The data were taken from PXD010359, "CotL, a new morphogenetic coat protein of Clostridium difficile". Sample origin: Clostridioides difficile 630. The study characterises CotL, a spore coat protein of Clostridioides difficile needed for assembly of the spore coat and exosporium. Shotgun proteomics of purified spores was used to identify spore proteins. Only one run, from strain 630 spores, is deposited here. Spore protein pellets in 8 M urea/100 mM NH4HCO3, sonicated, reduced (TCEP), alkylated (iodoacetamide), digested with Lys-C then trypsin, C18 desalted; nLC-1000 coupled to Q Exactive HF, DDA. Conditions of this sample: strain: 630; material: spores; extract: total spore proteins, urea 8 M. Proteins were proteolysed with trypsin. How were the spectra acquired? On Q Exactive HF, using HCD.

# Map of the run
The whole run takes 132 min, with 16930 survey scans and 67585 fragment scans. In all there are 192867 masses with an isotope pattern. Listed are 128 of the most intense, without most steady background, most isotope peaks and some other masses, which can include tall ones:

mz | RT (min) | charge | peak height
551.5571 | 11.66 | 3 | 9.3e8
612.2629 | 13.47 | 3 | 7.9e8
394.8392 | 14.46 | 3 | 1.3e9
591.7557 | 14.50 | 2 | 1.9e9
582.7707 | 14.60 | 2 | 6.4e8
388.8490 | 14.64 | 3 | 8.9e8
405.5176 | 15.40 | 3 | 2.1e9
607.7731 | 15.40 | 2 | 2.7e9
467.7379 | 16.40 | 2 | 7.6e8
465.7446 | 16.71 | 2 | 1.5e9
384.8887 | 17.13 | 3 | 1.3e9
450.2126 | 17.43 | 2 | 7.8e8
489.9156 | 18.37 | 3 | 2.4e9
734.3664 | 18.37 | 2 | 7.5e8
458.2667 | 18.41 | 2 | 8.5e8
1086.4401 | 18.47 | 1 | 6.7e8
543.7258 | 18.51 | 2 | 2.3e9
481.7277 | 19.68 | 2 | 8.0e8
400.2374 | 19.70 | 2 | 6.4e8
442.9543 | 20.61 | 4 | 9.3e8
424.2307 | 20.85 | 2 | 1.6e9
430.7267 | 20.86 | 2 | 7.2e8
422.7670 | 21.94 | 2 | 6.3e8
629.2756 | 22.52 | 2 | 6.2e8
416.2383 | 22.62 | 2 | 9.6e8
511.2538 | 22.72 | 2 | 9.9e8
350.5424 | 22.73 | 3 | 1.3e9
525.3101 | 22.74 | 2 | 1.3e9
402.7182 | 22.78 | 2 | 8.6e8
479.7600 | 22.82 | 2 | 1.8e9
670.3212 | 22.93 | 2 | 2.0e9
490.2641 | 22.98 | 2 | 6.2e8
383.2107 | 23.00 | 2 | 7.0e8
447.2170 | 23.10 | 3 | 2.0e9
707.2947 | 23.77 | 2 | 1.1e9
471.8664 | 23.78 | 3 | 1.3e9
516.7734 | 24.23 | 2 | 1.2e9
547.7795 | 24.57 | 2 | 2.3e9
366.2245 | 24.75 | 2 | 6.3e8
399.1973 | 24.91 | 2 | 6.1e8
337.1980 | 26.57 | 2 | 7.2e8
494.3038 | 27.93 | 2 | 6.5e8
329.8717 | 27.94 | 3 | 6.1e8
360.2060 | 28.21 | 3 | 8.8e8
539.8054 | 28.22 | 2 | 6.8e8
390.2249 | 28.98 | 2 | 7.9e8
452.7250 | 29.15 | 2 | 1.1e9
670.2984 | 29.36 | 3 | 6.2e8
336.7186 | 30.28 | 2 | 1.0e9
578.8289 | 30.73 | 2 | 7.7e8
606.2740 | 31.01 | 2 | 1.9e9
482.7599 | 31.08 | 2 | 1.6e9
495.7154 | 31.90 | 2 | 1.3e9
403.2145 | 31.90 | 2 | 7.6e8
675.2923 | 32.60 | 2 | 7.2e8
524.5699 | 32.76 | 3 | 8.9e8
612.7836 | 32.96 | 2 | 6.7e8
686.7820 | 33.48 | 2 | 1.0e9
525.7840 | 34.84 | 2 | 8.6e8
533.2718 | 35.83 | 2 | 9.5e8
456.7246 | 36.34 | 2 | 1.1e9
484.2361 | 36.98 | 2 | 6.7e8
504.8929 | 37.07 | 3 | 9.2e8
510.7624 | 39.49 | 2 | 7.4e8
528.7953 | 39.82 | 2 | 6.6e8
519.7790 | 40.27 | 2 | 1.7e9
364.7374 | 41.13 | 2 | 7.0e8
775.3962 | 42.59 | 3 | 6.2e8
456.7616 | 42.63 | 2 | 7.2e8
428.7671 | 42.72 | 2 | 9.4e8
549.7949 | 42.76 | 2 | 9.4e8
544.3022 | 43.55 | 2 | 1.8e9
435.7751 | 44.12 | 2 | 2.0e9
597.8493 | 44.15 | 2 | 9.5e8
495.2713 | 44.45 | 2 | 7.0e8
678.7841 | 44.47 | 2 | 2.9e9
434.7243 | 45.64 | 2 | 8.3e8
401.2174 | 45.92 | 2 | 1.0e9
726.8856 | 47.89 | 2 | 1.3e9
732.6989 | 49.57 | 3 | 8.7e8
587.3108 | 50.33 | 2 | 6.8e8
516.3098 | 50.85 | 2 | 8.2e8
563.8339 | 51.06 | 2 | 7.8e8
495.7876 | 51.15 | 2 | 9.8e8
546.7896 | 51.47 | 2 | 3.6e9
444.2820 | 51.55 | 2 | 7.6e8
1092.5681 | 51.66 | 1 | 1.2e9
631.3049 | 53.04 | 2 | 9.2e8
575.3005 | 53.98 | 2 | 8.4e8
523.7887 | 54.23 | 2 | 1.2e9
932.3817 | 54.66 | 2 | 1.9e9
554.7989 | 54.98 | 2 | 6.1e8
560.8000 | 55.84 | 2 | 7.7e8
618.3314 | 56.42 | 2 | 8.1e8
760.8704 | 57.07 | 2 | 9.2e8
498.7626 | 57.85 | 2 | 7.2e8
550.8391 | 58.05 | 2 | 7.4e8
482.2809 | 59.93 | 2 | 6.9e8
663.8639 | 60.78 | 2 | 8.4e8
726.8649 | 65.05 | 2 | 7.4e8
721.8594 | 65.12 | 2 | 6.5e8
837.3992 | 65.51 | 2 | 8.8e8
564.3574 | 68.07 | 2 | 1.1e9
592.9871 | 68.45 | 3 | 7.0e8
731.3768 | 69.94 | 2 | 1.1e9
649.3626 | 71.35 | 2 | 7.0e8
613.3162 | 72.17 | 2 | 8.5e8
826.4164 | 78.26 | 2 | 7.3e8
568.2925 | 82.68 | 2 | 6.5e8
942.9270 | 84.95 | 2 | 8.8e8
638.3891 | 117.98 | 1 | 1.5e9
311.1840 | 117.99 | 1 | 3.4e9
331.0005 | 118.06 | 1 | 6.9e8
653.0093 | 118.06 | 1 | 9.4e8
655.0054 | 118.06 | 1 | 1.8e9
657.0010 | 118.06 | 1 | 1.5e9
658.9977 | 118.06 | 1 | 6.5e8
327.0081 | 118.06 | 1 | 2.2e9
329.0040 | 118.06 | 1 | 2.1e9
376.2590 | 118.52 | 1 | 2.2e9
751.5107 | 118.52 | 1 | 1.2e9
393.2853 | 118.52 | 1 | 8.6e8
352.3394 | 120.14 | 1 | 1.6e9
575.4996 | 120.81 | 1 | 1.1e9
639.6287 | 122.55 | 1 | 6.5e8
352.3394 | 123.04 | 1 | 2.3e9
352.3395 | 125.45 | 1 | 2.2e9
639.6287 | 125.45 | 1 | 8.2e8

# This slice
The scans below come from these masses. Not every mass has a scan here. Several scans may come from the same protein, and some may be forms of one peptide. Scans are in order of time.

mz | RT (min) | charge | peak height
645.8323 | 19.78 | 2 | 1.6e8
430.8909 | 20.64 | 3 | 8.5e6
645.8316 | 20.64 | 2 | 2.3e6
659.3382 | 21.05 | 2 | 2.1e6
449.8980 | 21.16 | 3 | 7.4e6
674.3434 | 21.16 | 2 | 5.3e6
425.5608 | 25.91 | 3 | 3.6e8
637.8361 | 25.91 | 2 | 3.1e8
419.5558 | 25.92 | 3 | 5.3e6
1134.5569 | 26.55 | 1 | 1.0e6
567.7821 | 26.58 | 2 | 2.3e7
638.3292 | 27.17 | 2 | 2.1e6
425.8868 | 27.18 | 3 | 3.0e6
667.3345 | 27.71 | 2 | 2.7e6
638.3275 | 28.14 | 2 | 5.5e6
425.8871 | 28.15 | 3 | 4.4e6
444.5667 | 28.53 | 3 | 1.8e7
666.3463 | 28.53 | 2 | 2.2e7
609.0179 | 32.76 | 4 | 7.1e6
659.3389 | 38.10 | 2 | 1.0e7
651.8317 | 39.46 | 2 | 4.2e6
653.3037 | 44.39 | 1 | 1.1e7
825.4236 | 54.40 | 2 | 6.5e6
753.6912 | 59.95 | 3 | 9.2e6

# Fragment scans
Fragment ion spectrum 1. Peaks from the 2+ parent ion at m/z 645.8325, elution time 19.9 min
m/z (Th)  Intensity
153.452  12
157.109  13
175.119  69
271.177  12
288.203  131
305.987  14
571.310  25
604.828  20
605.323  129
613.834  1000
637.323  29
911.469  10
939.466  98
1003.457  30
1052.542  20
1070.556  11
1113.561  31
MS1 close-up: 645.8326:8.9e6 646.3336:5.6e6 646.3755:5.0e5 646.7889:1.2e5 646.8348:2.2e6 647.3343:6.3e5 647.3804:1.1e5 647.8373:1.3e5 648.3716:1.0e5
Top hit: RM[Oxidation]QGLQGSEIR
Estimated confidence: 60%
Fragment annotation:
ion	m/z
precursor-64^2	613.83
y2	288.20
b9-64	939.47
y1	175.12
b9	1003.46
precursor-17^2	637.32
b10-64	1052.54
y1-18	157.11
y2-17	271.18
y10-64	1070.56

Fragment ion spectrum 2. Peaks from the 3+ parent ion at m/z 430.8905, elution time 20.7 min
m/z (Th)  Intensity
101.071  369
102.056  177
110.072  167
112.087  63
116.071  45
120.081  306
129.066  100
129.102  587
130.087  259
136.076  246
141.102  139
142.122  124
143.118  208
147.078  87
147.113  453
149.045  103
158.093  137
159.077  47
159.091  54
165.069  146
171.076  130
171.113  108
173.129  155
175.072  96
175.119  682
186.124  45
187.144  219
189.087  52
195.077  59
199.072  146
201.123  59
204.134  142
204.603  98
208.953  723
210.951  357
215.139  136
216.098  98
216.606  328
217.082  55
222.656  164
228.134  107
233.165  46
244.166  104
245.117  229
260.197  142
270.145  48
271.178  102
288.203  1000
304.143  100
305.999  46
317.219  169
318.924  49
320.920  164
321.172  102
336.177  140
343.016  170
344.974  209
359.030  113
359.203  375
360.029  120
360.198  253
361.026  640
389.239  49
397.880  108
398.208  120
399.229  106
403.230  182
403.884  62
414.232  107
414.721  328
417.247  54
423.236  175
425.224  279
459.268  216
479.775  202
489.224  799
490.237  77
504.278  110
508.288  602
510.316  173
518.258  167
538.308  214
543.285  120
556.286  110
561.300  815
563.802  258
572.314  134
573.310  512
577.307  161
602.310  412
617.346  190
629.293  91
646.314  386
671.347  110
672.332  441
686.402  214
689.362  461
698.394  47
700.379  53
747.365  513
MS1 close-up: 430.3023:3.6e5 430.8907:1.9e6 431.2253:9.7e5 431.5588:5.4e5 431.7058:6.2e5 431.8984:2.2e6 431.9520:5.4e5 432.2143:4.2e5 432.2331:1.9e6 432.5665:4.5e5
Top hit: RM[Oxidation]QGLQGSEIR
Estimated confidence: 99%
Fragment annotation:
ion	m/z
y2	288.20
y5	561.30
b4	489.22
y1	175.12
y6	689.36
y6-17	672.33
b5	602.31
immonium Q	101.07
b3^2	216.61
b4-64	425.22
b4^2	245.12
b5-64	538.31
immonium E	102.06
y6-18^2	336.18
y1-17	158.09
y5-18	543.29
y4	504.28
y6-18	671.35
y2-17	271.18
b2	304.14
immonium R-17	112.09
y3	417.25

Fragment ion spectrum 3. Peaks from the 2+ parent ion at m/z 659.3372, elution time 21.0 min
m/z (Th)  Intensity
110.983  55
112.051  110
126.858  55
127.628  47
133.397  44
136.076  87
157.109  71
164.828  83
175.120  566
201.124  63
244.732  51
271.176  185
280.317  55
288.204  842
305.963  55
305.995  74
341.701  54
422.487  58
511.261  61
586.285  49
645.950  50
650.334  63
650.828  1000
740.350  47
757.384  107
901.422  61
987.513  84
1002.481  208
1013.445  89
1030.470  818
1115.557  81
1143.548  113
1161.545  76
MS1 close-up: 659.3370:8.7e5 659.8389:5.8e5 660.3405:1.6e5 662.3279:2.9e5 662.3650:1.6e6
Top hit: unknown

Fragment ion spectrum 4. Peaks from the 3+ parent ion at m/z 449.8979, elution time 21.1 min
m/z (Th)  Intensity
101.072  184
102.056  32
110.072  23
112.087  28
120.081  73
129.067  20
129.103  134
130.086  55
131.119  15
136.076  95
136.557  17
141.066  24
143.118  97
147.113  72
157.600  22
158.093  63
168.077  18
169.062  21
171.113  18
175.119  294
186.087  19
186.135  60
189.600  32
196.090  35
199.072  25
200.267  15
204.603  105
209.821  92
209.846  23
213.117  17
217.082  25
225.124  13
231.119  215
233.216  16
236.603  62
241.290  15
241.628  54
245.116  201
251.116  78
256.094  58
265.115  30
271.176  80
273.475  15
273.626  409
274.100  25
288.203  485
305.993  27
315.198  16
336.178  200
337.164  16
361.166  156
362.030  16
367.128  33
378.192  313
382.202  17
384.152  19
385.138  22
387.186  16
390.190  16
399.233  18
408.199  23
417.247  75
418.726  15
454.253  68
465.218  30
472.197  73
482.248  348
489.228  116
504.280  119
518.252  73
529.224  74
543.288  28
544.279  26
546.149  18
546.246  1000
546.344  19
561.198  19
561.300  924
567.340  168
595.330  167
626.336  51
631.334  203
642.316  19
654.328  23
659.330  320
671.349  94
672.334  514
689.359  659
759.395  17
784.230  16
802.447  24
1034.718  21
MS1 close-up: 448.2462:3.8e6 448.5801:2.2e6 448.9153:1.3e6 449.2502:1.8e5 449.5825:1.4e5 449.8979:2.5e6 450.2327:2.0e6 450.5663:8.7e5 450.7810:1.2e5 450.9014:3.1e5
Compared with scan 2, the neutral mass is about 57.02 Da heavier. Recurring here: scan 2's y1, y2, y3, y4, y5 and y6. Shifted by that mass, divided by the ion's charge: that scan's b2 to 361.17, b3^2 to 245.12, b4 to 546.25, b4^2 to 273.63, b5 to 659.33.
Top hit: [Carbamidomethyl]-RM[Oxidation]QGLQGSEIR
Estimated confidence: 90%
Fragment annotation:
ion	m/z
b4	546.25
y5	561.30
y6	689.36
y6-17	672.33
y2	288.20
b4^2	273.63
b4-64	482.25
b5	659.33
y1	175.12
a5	631.33
b3^2	245.12
y6-18^2	336.18
immonium Q	101.07
b5-64	595.33
b2	361.17
y4	504.28
b3	489.23
internal-GL-28	143.12
y6-18	671.35
y2-17	271.18
y3	417.25
b4-17	529.22
a4	518.25
b3-17	472.20
y1-17	158.09
b3-17^2	236.60
a1	186.14
immonium E	102.06
b4-17^2	265.12
y5-18	543.29
immonium R-17	112.09
y5-17	544.28
internal-SE	217.08
internal-SE-18	199.07
y7	802.45
internal-QG	186.09
y3-18	399.23
internal-GL	171.11
internal-GSEI	387.19

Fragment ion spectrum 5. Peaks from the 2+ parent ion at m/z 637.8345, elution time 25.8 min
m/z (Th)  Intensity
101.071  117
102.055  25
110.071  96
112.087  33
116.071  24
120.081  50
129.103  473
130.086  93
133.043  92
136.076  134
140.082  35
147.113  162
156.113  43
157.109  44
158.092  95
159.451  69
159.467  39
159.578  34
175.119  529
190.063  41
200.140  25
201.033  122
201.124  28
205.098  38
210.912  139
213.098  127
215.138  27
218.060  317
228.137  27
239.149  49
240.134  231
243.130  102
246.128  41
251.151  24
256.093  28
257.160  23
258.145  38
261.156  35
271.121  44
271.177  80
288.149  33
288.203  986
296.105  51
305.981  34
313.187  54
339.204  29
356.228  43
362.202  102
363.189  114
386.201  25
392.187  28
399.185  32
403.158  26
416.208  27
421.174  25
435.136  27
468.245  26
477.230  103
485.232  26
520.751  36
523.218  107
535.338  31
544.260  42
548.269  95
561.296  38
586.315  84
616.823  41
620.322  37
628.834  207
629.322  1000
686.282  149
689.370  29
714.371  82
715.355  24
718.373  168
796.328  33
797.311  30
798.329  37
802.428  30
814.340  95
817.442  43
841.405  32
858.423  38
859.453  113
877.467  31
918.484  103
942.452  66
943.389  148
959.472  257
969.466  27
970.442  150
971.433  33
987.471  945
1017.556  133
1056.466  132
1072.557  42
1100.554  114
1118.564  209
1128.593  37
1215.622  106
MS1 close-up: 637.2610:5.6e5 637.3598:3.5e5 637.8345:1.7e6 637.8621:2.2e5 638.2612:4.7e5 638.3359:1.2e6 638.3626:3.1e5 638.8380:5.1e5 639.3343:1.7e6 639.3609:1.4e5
Relative to scan 2, this peptide measures about 16.00 Da lighter. Shared peaks include that scan's y1, y2 and y5. Moved by the same mass: that scan's b2 to 288.15, b5 to 586.32.
Top hit: RMQGLQGSEIR
Estimated confidence: 99%
Fragment annotation:
ion	m/z
precursor-17^2	629.32
y2	288.20
b9	987.47
y1	175.12
a9	959.47
y10	1118.56
precursor-18^2	628.83
b9-17	970.44
immonium Q	101.07
b10	1100.55
y1-17	158.09
b5	586.32
b6	714.37
y2-17	271.18
y1-18	157.11
b2-17	271.12
a10	1072.56
b8	858.42
y5	561.30
b2	288.15
immonium R-17	112.09
b8-17	841.41
b3-17	399.19
b3	416.21
b9-18	969.47
b9-18^2	485.23
immonium E	102.06
b7^2	386.20

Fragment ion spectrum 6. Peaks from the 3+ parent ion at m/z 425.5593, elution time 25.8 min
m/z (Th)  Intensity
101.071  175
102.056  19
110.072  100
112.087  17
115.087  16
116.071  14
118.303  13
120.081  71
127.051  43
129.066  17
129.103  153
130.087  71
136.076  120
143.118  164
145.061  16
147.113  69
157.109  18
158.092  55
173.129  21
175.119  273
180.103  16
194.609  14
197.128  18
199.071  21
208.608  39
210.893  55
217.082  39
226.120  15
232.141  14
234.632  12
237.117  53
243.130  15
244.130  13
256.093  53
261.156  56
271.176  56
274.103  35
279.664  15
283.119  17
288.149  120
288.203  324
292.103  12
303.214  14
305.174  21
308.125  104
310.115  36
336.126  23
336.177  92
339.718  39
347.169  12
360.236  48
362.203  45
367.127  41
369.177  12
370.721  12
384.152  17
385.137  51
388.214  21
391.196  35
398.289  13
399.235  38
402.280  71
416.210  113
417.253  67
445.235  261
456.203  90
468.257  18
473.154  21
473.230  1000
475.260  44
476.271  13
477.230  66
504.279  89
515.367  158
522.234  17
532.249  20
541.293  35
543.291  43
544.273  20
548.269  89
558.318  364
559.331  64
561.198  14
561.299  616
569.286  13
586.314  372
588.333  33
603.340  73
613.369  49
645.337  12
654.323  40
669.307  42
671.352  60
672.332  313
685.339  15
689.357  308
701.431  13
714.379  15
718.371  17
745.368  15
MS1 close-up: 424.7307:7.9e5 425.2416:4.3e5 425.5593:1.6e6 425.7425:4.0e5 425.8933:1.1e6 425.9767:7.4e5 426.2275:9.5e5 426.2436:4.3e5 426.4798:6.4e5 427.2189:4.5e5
The same neutral mass as scan 5, at another charge and at about the same time. Recurring here: that scan's b2, b3, b5, b6, y1, y2 and y5.
Top hit: RMQGLQGSEIR
Estimated confidence: 99%
Fragment annotation:
ion	m/z
b4	473.23
y5	561.30
b5	586.31
a5	558.32
y2	288.20
y6-17	672.33
y6	689.36
y1	175.12
a4	445.24
immonium Q	101.07
b2	288.15
b3	416.21
y6-18^2	336.18
b4-17	456.20
y4	504.28
y6-18	671.35
y2-17	271.18
y1-17	158.09
b4^2	237.12
internal-GSE-18	256.09
internal-GS-18	127.05
y5-18	543.29
internal-SE	217.08
b3^2	208.61
y3-18	399.24
internal-GSE	274.10
a3	388.21
internal-SE-18	199.07
y5-17	544.27
immonium E	102.06
y1-18	157.11
immonium R-17	112.09
internal-GS	145.06
b6	714.38
b5-17	569.29
y4-17^2	244.13

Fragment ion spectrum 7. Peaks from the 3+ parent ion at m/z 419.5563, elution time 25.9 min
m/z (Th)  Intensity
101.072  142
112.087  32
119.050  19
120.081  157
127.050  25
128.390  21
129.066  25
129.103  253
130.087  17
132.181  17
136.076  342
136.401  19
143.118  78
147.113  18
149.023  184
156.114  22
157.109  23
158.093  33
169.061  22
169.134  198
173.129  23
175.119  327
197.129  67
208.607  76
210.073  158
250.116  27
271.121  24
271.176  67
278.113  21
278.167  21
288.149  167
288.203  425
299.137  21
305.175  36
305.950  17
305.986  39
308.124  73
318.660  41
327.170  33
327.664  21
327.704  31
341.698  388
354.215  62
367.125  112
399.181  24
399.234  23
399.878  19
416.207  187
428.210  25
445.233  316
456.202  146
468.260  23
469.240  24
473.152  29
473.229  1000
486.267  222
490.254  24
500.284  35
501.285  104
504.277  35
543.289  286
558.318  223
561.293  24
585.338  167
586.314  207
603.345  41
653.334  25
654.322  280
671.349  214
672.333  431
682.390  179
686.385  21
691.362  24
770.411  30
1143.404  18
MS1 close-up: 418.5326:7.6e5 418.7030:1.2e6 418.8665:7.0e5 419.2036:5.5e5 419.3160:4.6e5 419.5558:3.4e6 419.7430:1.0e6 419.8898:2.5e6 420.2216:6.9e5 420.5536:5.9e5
Top hit: unidentified

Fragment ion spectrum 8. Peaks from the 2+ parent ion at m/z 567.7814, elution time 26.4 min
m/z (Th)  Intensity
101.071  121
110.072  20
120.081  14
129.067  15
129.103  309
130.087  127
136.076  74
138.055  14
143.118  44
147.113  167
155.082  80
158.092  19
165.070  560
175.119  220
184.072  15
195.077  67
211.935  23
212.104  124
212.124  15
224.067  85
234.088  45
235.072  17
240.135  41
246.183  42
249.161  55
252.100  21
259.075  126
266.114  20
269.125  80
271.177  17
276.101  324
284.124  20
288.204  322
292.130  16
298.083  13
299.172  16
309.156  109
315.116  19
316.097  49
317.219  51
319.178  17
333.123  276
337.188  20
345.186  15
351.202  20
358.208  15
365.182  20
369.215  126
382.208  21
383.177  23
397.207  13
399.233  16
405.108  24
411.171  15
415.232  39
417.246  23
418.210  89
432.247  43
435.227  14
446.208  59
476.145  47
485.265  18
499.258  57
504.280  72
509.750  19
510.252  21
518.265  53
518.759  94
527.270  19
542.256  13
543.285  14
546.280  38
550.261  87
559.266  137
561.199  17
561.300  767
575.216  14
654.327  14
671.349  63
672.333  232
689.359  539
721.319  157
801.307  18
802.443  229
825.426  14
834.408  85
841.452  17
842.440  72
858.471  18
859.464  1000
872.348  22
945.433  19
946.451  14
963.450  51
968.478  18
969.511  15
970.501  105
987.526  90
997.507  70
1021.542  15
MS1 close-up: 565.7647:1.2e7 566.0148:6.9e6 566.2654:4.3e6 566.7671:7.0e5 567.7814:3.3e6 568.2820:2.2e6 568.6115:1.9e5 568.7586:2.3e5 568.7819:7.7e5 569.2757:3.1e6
Relative to scan 2, this peptide measures about 156.10 Da lighter. The peaks in common include scan 2's y1, y2, y3, y4, y5 and y6. Shifted by that mass: that scan's b4 to 333.12 (b3 here), b5 to 446.21 (b4 here).
Top hit: M[Oxidation]QGLQGSEIR
Estimated confidence: 99%
Fragment annotation:
ion	m/z
y8	859.46
y5	561.30
y6	689.36
b2	276.10
y2	288.20
b3	333.12
y6-17	672.33
y7	802.44
y1	175.12
precursor-17^2	559.27
b2-17	259.08
b2-64	212.10
immonium Q	101.07
y9-17	970.50
y9	987.53
a4	418.21
b3-64	269.13
y4	504.28
y8-17	842.44
y6-18	671.35
b4	446.21
b3-17	316.10
y3	417.25
b4-64	382.21
b3-18	315.12
y1-17	158.09
y9-18^2	485.27
y2-17	271.18
y8-18	841.45
internal-QGL	299.17
y3-18	399.23
y6^2	345.19
y9-18	969.51
y5-18	543.29

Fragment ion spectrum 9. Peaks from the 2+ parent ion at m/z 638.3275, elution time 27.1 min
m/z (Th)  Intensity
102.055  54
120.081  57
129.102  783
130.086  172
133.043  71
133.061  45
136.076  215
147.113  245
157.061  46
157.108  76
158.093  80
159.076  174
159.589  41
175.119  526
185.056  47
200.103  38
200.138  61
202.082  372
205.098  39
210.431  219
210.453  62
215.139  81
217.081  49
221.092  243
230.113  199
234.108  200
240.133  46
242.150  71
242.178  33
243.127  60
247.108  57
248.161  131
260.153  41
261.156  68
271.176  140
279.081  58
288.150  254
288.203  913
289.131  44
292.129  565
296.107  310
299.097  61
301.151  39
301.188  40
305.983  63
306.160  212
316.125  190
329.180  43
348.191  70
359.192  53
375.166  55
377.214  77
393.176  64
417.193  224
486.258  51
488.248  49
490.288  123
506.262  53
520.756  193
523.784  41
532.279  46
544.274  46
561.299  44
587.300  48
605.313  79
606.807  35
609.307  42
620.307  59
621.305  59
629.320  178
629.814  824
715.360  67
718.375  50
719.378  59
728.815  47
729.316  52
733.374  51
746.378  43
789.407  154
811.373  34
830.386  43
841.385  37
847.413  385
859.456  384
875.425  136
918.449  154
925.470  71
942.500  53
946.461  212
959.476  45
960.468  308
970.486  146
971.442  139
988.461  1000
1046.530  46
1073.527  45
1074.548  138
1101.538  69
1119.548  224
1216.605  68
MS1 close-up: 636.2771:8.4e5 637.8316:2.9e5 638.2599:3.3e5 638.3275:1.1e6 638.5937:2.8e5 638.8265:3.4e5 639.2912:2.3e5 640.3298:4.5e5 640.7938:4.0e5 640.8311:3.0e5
Compared with scan 6, this peptide measures about 0.98 Da heavier. The peaks in common include scan 6's b2, y1, y2 and y5. Moved by the same mass: scan 6's b3 to 417.19, b5 to 587.30, b6 to 715.36.
Top hit: RMQ[Deamidated]GLQGSEIR
Estimated confidence: 98%
Fragment annotation:
ion	m/z
b9	988.46
y2	288.20
precursor-17^2	629.81
y1	175.12
y8	859.46
b2	288.15
b3	417.19
y10	1119.55
precursor-18^2	629.32
y9-18	970.49
y2-17	271.18
b9-17	971.44
y1-17	158.09
y1-18	157.11
b10	1101.54
b6	715.36
immonium E	102.06
b5	587.30
y5-17	544.27
y5	561.30
a2	260.15

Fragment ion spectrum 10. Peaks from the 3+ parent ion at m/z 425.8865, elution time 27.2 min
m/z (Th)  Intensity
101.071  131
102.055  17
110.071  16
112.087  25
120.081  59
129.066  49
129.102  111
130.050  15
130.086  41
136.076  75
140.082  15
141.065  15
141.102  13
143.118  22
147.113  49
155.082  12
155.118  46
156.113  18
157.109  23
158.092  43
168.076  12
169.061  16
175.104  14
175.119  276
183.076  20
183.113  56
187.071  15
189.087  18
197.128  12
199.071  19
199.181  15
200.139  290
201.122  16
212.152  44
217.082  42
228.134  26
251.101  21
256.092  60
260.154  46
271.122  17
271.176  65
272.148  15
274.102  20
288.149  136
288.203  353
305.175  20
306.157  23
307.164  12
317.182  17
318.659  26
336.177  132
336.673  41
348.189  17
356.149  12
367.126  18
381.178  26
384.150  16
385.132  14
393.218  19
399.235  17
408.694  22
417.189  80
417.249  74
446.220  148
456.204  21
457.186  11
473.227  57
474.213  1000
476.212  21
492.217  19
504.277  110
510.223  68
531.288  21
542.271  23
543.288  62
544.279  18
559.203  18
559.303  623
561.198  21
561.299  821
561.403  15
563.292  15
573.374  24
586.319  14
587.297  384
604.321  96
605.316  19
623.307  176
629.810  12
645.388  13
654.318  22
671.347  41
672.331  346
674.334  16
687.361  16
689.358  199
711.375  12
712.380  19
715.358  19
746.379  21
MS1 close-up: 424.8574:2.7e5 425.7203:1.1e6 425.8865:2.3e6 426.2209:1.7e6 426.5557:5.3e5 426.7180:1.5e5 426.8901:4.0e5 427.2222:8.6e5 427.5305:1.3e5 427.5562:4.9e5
Same neutral mass as scan 9, at another charge and at about the same time. The peaks in common include that scan's b2, b3, b5, b6, y1, y2 and y5.
Top hit: RMQ[Deamidated]GLQGSEIR
Estimated confidence: 99%
Fragment annotation:
ion	m/z
b4	474.21
y5	561.30
a5	559.30
b5	587.30
y2	288.20
y6-17	672.33
y1	175.12
y6	689.36
a4	446.22
b2	288.15
y6-18^2	336.18
immonium Q	101.07
y4	504.28
b3	417.19
y3	417.25
y2-17	271.18
y5-18	543.29
internal-GSE-18	256.09
a2	260.15
y1-17	158.09
internal-SE	217.08
y6-17^2	336.67
y6-18	671.35
immonium R-17	112.09
b10-18^2	542.27
y1-18	157.11
b4-18	456.20
internal-GSE	274.10
b6	715.36
internal-SE-18	199.07
internal-SE-28	189.09
y3-18	399.24
immonium E	102.06
b2-17	271.12
a6	687.36
internal-Q[Deamidated]G	187.07
y5-18^2	272.15
b4-17	457.19

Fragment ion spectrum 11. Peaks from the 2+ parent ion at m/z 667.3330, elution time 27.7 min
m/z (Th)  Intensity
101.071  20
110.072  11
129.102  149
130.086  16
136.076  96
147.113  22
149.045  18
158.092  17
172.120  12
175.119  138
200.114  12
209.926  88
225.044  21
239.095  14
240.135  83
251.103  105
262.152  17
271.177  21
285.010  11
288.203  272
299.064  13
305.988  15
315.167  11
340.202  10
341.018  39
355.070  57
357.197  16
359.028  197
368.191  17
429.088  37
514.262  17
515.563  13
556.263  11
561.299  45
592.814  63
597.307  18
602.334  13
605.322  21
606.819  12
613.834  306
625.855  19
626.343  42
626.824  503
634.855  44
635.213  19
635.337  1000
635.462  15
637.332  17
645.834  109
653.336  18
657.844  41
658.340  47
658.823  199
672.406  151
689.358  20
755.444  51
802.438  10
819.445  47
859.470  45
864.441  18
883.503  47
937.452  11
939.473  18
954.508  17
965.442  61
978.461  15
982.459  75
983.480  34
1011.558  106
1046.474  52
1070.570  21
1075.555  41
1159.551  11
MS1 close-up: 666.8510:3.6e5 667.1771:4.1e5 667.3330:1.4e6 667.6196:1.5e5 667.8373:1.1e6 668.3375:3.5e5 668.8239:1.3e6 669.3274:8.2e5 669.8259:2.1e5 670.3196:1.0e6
Compared with scan 4, this peptide measures about 14.02 Da lighter. Recurring here: that scan's y1, y2, y5, y6 and y7.
Top hit: [Carbamyl]-RM[Oxidation]QGLQGSEIR
Estimated confidence: 85%
Fragment annotation:
ion	m/z
precursor-64^2	635.34
y2	288.20
precursor-17^2	658.82
y1	175.12
b9	1046.47
precursor-18^2	658.34
y8	859.47
y5	561.30
y2-17	271.18
immonium Q	101.07
y6	689.36
y1-17	158.09
a1	172.12
b1	200.11
b10	1159.55
y7	802.44

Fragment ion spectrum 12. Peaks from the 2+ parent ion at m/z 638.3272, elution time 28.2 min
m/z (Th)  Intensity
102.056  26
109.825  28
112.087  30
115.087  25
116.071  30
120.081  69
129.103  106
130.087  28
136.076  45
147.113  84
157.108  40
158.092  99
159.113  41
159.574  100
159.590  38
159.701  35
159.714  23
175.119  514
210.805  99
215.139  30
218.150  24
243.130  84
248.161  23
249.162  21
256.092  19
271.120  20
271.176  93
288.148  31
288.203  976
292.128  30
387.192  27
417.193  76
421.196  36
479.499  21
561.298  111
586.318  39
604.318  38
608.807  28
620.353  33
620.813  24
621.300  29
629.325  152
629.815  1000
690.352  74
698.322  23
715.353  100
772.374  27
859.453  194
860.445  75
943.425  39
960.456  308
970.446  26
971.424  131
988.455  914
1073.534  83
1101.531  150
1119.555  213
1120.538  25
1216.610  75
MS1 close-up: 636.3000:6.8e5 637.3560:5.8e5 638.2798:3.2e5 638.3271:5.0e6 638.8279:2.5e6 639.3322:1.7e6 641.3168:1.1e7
Same precursor as scan 9. A modification may sit on another residue here, which would move the fragments between the two sites. The peaks in common include scan 9's b2, b6, b9, b10, y1, y2, y5 and y10.
Top hit: RMQGLQ[Deamidated]GSEIR
Estimated confidence: 85%
Next best: RMQ[Deamidated]GLQGSEIR 10%
Positional isomers that this scan does not fully resolve.
Fragment annotation, assuming the first:
ion	m/z
precursor-17^2	629.82
y2	288.20
b9	988.46
y1	175.12
a9	960.46
y10	1119.56
precursor-18^2	629.33
b10	1101.53
b9-17	971.42
y5	561.30
b6	715.35
y1-17	158.09
y2-17	271.18
a10	1073.53
y8	860.45
y6	690.35
y1-18	157.11
b5	586.32
b8-18^2	421.20
b2	288.15
immonium R-17	112.09
b7	772.37
immonium E	102.06
b9-18	970.45
b6-17	698.32
b2-17	271.12

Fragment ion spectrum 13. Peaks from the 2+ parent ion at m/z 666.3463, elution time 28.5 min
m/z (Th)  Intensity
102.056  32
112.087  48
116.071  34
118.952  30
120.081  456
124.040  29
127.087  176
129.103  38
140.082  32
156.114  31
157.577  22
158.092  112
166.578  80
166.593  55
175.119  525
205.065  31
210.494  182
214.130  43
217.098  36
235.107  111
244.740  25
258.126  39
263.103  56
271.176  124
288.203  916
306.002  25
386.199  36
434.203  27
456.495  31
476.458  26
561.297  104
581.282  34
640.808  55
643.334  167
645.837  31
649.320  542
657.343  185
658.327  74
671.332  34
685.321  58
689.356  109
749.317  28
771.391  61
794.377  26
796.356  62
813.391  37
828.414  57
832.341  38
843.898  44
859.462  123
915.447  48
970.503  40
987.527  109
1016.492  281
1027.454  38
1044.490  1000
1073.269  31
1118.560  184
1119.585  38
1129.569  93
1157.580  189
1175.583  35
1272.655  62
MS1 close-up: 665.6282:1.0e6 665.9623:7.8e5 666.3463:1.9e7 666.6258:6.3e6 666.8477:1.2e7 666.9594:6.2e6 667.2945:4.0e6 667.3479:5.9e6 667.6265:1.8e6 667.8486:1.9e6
Relative to scan 6, this peptide measures about 57.02 Da heavier. Recurring here: scan 6's y1, y2, y5 and y6. Moved by the same mass: scan 6's b5 to 643.33, b6 to 771.39.
Top hit: [Carbamidomethyl]-RMQGLQGSEIR
Estimated confidence: 80%
Fragment annotation:
ion	m/z
b9	1044.49
y2	288.20
y1	175.12
a9	1016.49
b10	1157.58
precursor-18^2	657.34
y10	1118.56
b5	643.33
y2-17	271.18
y8	859.46
y1-17	158.09
y6	689.36
y9	987.53
y5	561.30
b6	771.39
b7	828.41
immonium R-17	112.09
b8	915.45
b1	214.13
y9-17	970.50
b9-17	1027.45
b6^2	386.20
immonium E	102.06

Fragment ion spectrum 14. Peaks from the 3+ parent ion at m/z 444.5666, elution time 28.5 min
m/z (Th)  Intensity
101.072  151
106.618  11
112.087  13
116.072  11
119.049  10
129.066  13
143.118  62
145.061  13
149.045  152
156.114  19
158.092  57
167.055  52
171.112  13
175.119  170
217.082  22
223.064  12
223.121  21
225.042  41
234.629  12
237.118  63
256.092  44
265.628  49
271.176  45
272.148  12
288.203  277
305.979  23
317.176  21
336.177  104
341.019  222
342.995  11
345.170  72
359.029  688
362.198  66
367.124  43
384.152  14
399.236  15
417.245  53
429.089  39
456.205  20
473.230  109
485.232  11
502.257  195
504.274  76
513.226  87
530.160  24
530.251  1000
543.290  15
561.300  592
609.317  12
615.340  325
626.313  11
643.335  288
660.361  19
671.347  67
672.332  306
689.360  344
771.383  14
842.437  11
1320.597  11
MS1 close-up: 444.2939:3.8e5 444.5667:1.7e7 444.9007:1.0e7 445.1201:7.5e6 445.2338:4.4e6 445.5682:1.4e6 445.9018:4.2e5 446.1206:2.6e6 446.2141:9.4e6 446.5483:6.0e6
Against scan 6, this peptide measures about 57.02 Da heavier. Recurring here: scan 6's y1, y2, y4, y5 and y6. Shifted by that mass, divided by the ion's charge: that scan's b2 to 345.17, b3 to 473.23, b3^2 to 237.12, b4 to 530.25, b4^2 to 265.63.
Top hit: [Carbamidomethyl]-RMQGLQGSEIR
Estimated confidence: 75%
Fragment annotation:
ion	m/z
b4	530.25
y5	561.30
y6	689.36
a5	615.34
y6-17	672.33
b5	643.34
y2	288.20
a4	502.26
y1	175.12
immonium Q	101.07
b3	473.23
y6-18^2	336.18
b4-17	513.23
y4	504.27
b2	345.17
y6-18	671.35
b3^2	237.12
internal-GL-28	143.12
y1-17	158.09
y3	417.25
b4^2	265.63
y2-17	271.18
internal-SE	217.08
a2	317.18
b3-17	456.21
y5-18	543.29
y3-18	399.24
internal-GS	145.06
internal-GL	171.11
immonium R-17	112.09
y5-18^2	272.15
y8-17	842.44
b5-17	626.31

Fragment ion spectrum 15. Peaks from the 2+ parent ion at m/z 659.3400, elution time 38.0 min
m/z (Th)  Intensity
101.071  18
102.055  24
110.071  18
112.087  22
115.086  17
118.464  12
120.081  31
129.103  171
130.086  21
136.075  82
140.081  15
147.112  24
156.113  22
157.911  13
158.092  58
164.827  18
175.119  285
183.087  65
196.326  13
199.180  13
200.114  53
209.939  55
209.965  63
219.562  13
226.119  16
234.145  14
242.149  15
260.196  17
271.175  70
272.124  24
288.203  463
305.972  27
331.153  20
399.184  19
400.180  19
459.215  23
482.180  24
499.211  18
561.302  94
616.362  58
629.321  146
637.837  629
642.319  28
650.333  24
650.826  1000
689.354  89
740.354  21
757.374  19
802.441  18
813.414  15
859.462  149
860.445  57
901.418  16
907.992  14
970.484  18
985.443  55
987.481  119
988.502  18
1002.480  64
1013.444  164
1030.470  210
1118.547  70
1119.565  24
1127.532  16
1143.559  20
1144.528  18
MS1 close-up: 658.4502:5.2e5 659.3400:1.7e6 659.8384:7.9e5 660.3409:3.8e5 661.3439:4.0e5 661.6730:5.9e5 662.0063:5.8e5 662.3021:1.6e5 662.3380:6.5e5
Compared with scan 11, the neutral mass is about 15.99 Da lighter. Shared peaks include that scan's b1, y1, y2, y5, y6, y7 and y8. Shifted by that mass: scan 11's b9 to 1030.47, b10 to 1143.56.
Top hit: [Carbamyl]-RMQGLQGSEIR
Estimated confidence: 85%
Fragment annotation:
ion	m/z
precursor-17^2	650.83
y2	288.20
y1	175.12
b9	1030.47
b9-17	1013.44
y8	859.46
b5	629.32
y5	561.30
y6	689.35
y2-17	271.18
y10	1118.55
a9	1002.48
y1-17	158.09
b1	200.11
precursor-18^2	650.33
immonium E	102.06
b3	459.22
immonium R-17	112.09
b6-17	740.35
b10	1143.56
b2	331.15
b6	757.37
b7-17^2	399.18
immonium Q	101.07
y7	802.44
y9-17	970.48
b4-17	499.21
b8	901.42
internal-LQ	242.15

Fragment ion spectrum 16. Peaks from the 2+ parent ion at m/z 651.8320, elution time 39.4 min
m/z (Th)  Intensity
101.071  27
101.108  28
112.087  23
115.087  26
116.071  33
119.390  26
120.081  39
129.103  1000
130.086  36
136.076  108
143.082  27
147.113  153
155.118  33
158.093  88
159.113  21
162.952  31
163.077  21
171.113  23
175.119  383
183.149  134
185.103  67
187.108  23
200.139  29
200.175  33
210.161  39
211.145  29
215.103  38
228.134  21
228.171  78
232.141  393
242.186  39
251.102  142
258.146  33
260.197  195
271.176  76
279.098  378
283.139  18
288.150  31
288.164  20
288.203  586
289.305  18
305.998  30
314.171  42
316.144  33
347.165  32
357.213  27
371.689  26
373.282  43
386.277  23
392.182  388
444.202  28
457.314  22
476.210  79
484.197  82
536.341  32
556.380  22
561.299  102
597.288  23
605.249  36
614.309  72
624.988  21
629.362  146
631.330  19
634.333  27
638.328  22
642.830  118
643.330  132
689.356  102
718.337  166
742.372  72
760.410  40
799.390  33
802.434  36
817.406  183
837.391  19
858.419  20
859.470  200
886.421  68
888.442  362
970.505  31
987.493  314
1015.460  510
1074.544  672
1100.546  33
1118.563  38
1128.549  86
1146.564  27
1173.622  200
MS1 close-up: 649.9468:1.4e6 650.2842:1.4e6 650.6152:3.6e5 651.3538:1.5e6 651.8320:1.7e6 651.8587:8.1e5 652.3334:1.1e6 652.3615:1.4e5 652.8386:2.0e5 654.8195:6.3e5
Against scan 6, the neutral mass is about 27.99 Da heavier. The peaks in common include scan 6's y1, y2, y5 and y6. Shifted by that mass: scan 6's b2 to 316.14, b3 to 444.20, b5 to 614.31, b6 to 742.37.
Top hit: [Formyl]-RMQGLQGSEIR
Estimated confidence: 70%
Fragment annotation:
ion	m/z
y2	288.20
b9	1015.46
y1	175.12
y8	859.47
precursor-18^2+i	643.33
precursor-18^2	642.83
y5	561.30
y6	689.36
y1-17	158.09
b10	1128.55
b4-17	484.20
y2-17	271.18
b6	742.37
b5	614.31
b8	886.42
b1	185.10
y10	1118.56
y7	802.43
b7	799.39
y10-18	1100.55
b2	316.14
y9-17	970.51
a2	288.15
b3	444.20
immonium Q	101.07
b6^2	371.69
b5-17	597.29
immonium R-17	112.09

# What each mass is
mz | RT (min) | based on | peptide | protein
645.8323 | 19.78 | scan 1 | RM[Oxidation]QGLQGSEIR (uncertain) | Aminotransferase (Q181R8), if the peptide is right
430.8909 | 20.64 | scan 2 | RM[Oxidation]QGLQGSEIR | Aminotransferase (Q181R8)
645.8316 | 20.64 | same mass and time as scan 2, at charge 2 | RM[Oxidation]QGLQGSEIR | Aminotransferase (Q181R8)
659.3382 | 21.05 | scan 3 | unassigned | -
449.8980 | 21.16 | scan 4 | [Carbamidomethyl]-RM[Oxidation]QGLQGSEIR | Aminotransferase (Q181R8)
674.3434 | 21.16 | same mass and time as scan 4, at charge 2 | [Carbamidomethyl]-RM[Oxidation]QGLQGSEIR | Aminotransferase (Q181R8)
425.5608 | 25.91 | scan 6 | RMQGLQGSEIR | Aminotransferase (Q181R8)
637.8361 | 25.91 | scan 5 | RMQGLQGSEIR | Aminotransferase (Q181R8)
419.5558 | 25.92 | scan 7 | unassigned | -
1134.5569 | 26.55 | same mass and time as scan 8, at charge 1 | M[Oxidation]QGLQGSEIR | Aminotransferase (Q181R8)
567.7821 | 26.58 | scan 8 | M[Oxidation]QGLQGSEIR | Aminotransferase (Q181R8)
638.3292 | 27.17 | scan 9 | RMQ[Deamidated]GLQGSEIR | Aminotransferase (Q181R8)
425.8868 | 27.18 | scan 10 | RMQ[Deamidated]GLQGSEIR | Aminotransferase (Q181R8)
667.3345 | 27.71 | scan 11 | [Carbamyl]-RM[Oxidation]QGLQGSEIR | Aminotransferase (Q181R8)
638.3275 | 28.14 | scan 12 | RMQGLQ[Deamidated]GSEIR (site uncertain) | Aminotransferase (Q181R8)
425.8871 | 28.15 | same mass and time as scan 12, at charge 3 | RMQGLQ[Deamidated]GSEIR (site uncertain) | Aminotransferase (Q181R8)
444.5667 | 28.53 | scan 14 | [Carbamidomethyl]-RMQGLQGSEIR (uncertain) | Aminotransferase (Q181R8), if the peptide is right
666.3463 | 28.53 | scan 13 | [Carbamidomethyl]-RMQGLQGSEIR (uncertain) | Aminotransferase (Q181R8), if the peptide is right
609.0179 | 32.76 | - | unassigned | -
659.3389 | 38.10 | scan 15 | [Carbamyl]-RMQGLQGSEIR | Aminotransferase (Q181R8)
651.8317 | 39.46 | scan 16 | [Formyl]-RMQGLQGSEIR (uncertain) | Aminotransferase (Q181R8), if the peptide is right
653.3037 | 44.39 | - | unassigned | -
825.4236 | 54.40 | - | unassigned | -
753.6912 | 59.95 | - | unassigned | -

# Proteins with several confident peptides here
- Scans 2, 4, 5, 6, 8, 9, 10, 11, 12 and 15: 2 peptides of Aminotransferase (CD630_36640, Q181R8). These scans cover residues 8-18 of its 398 residues. Scans 1, 13, 14 and 16 may belong here too.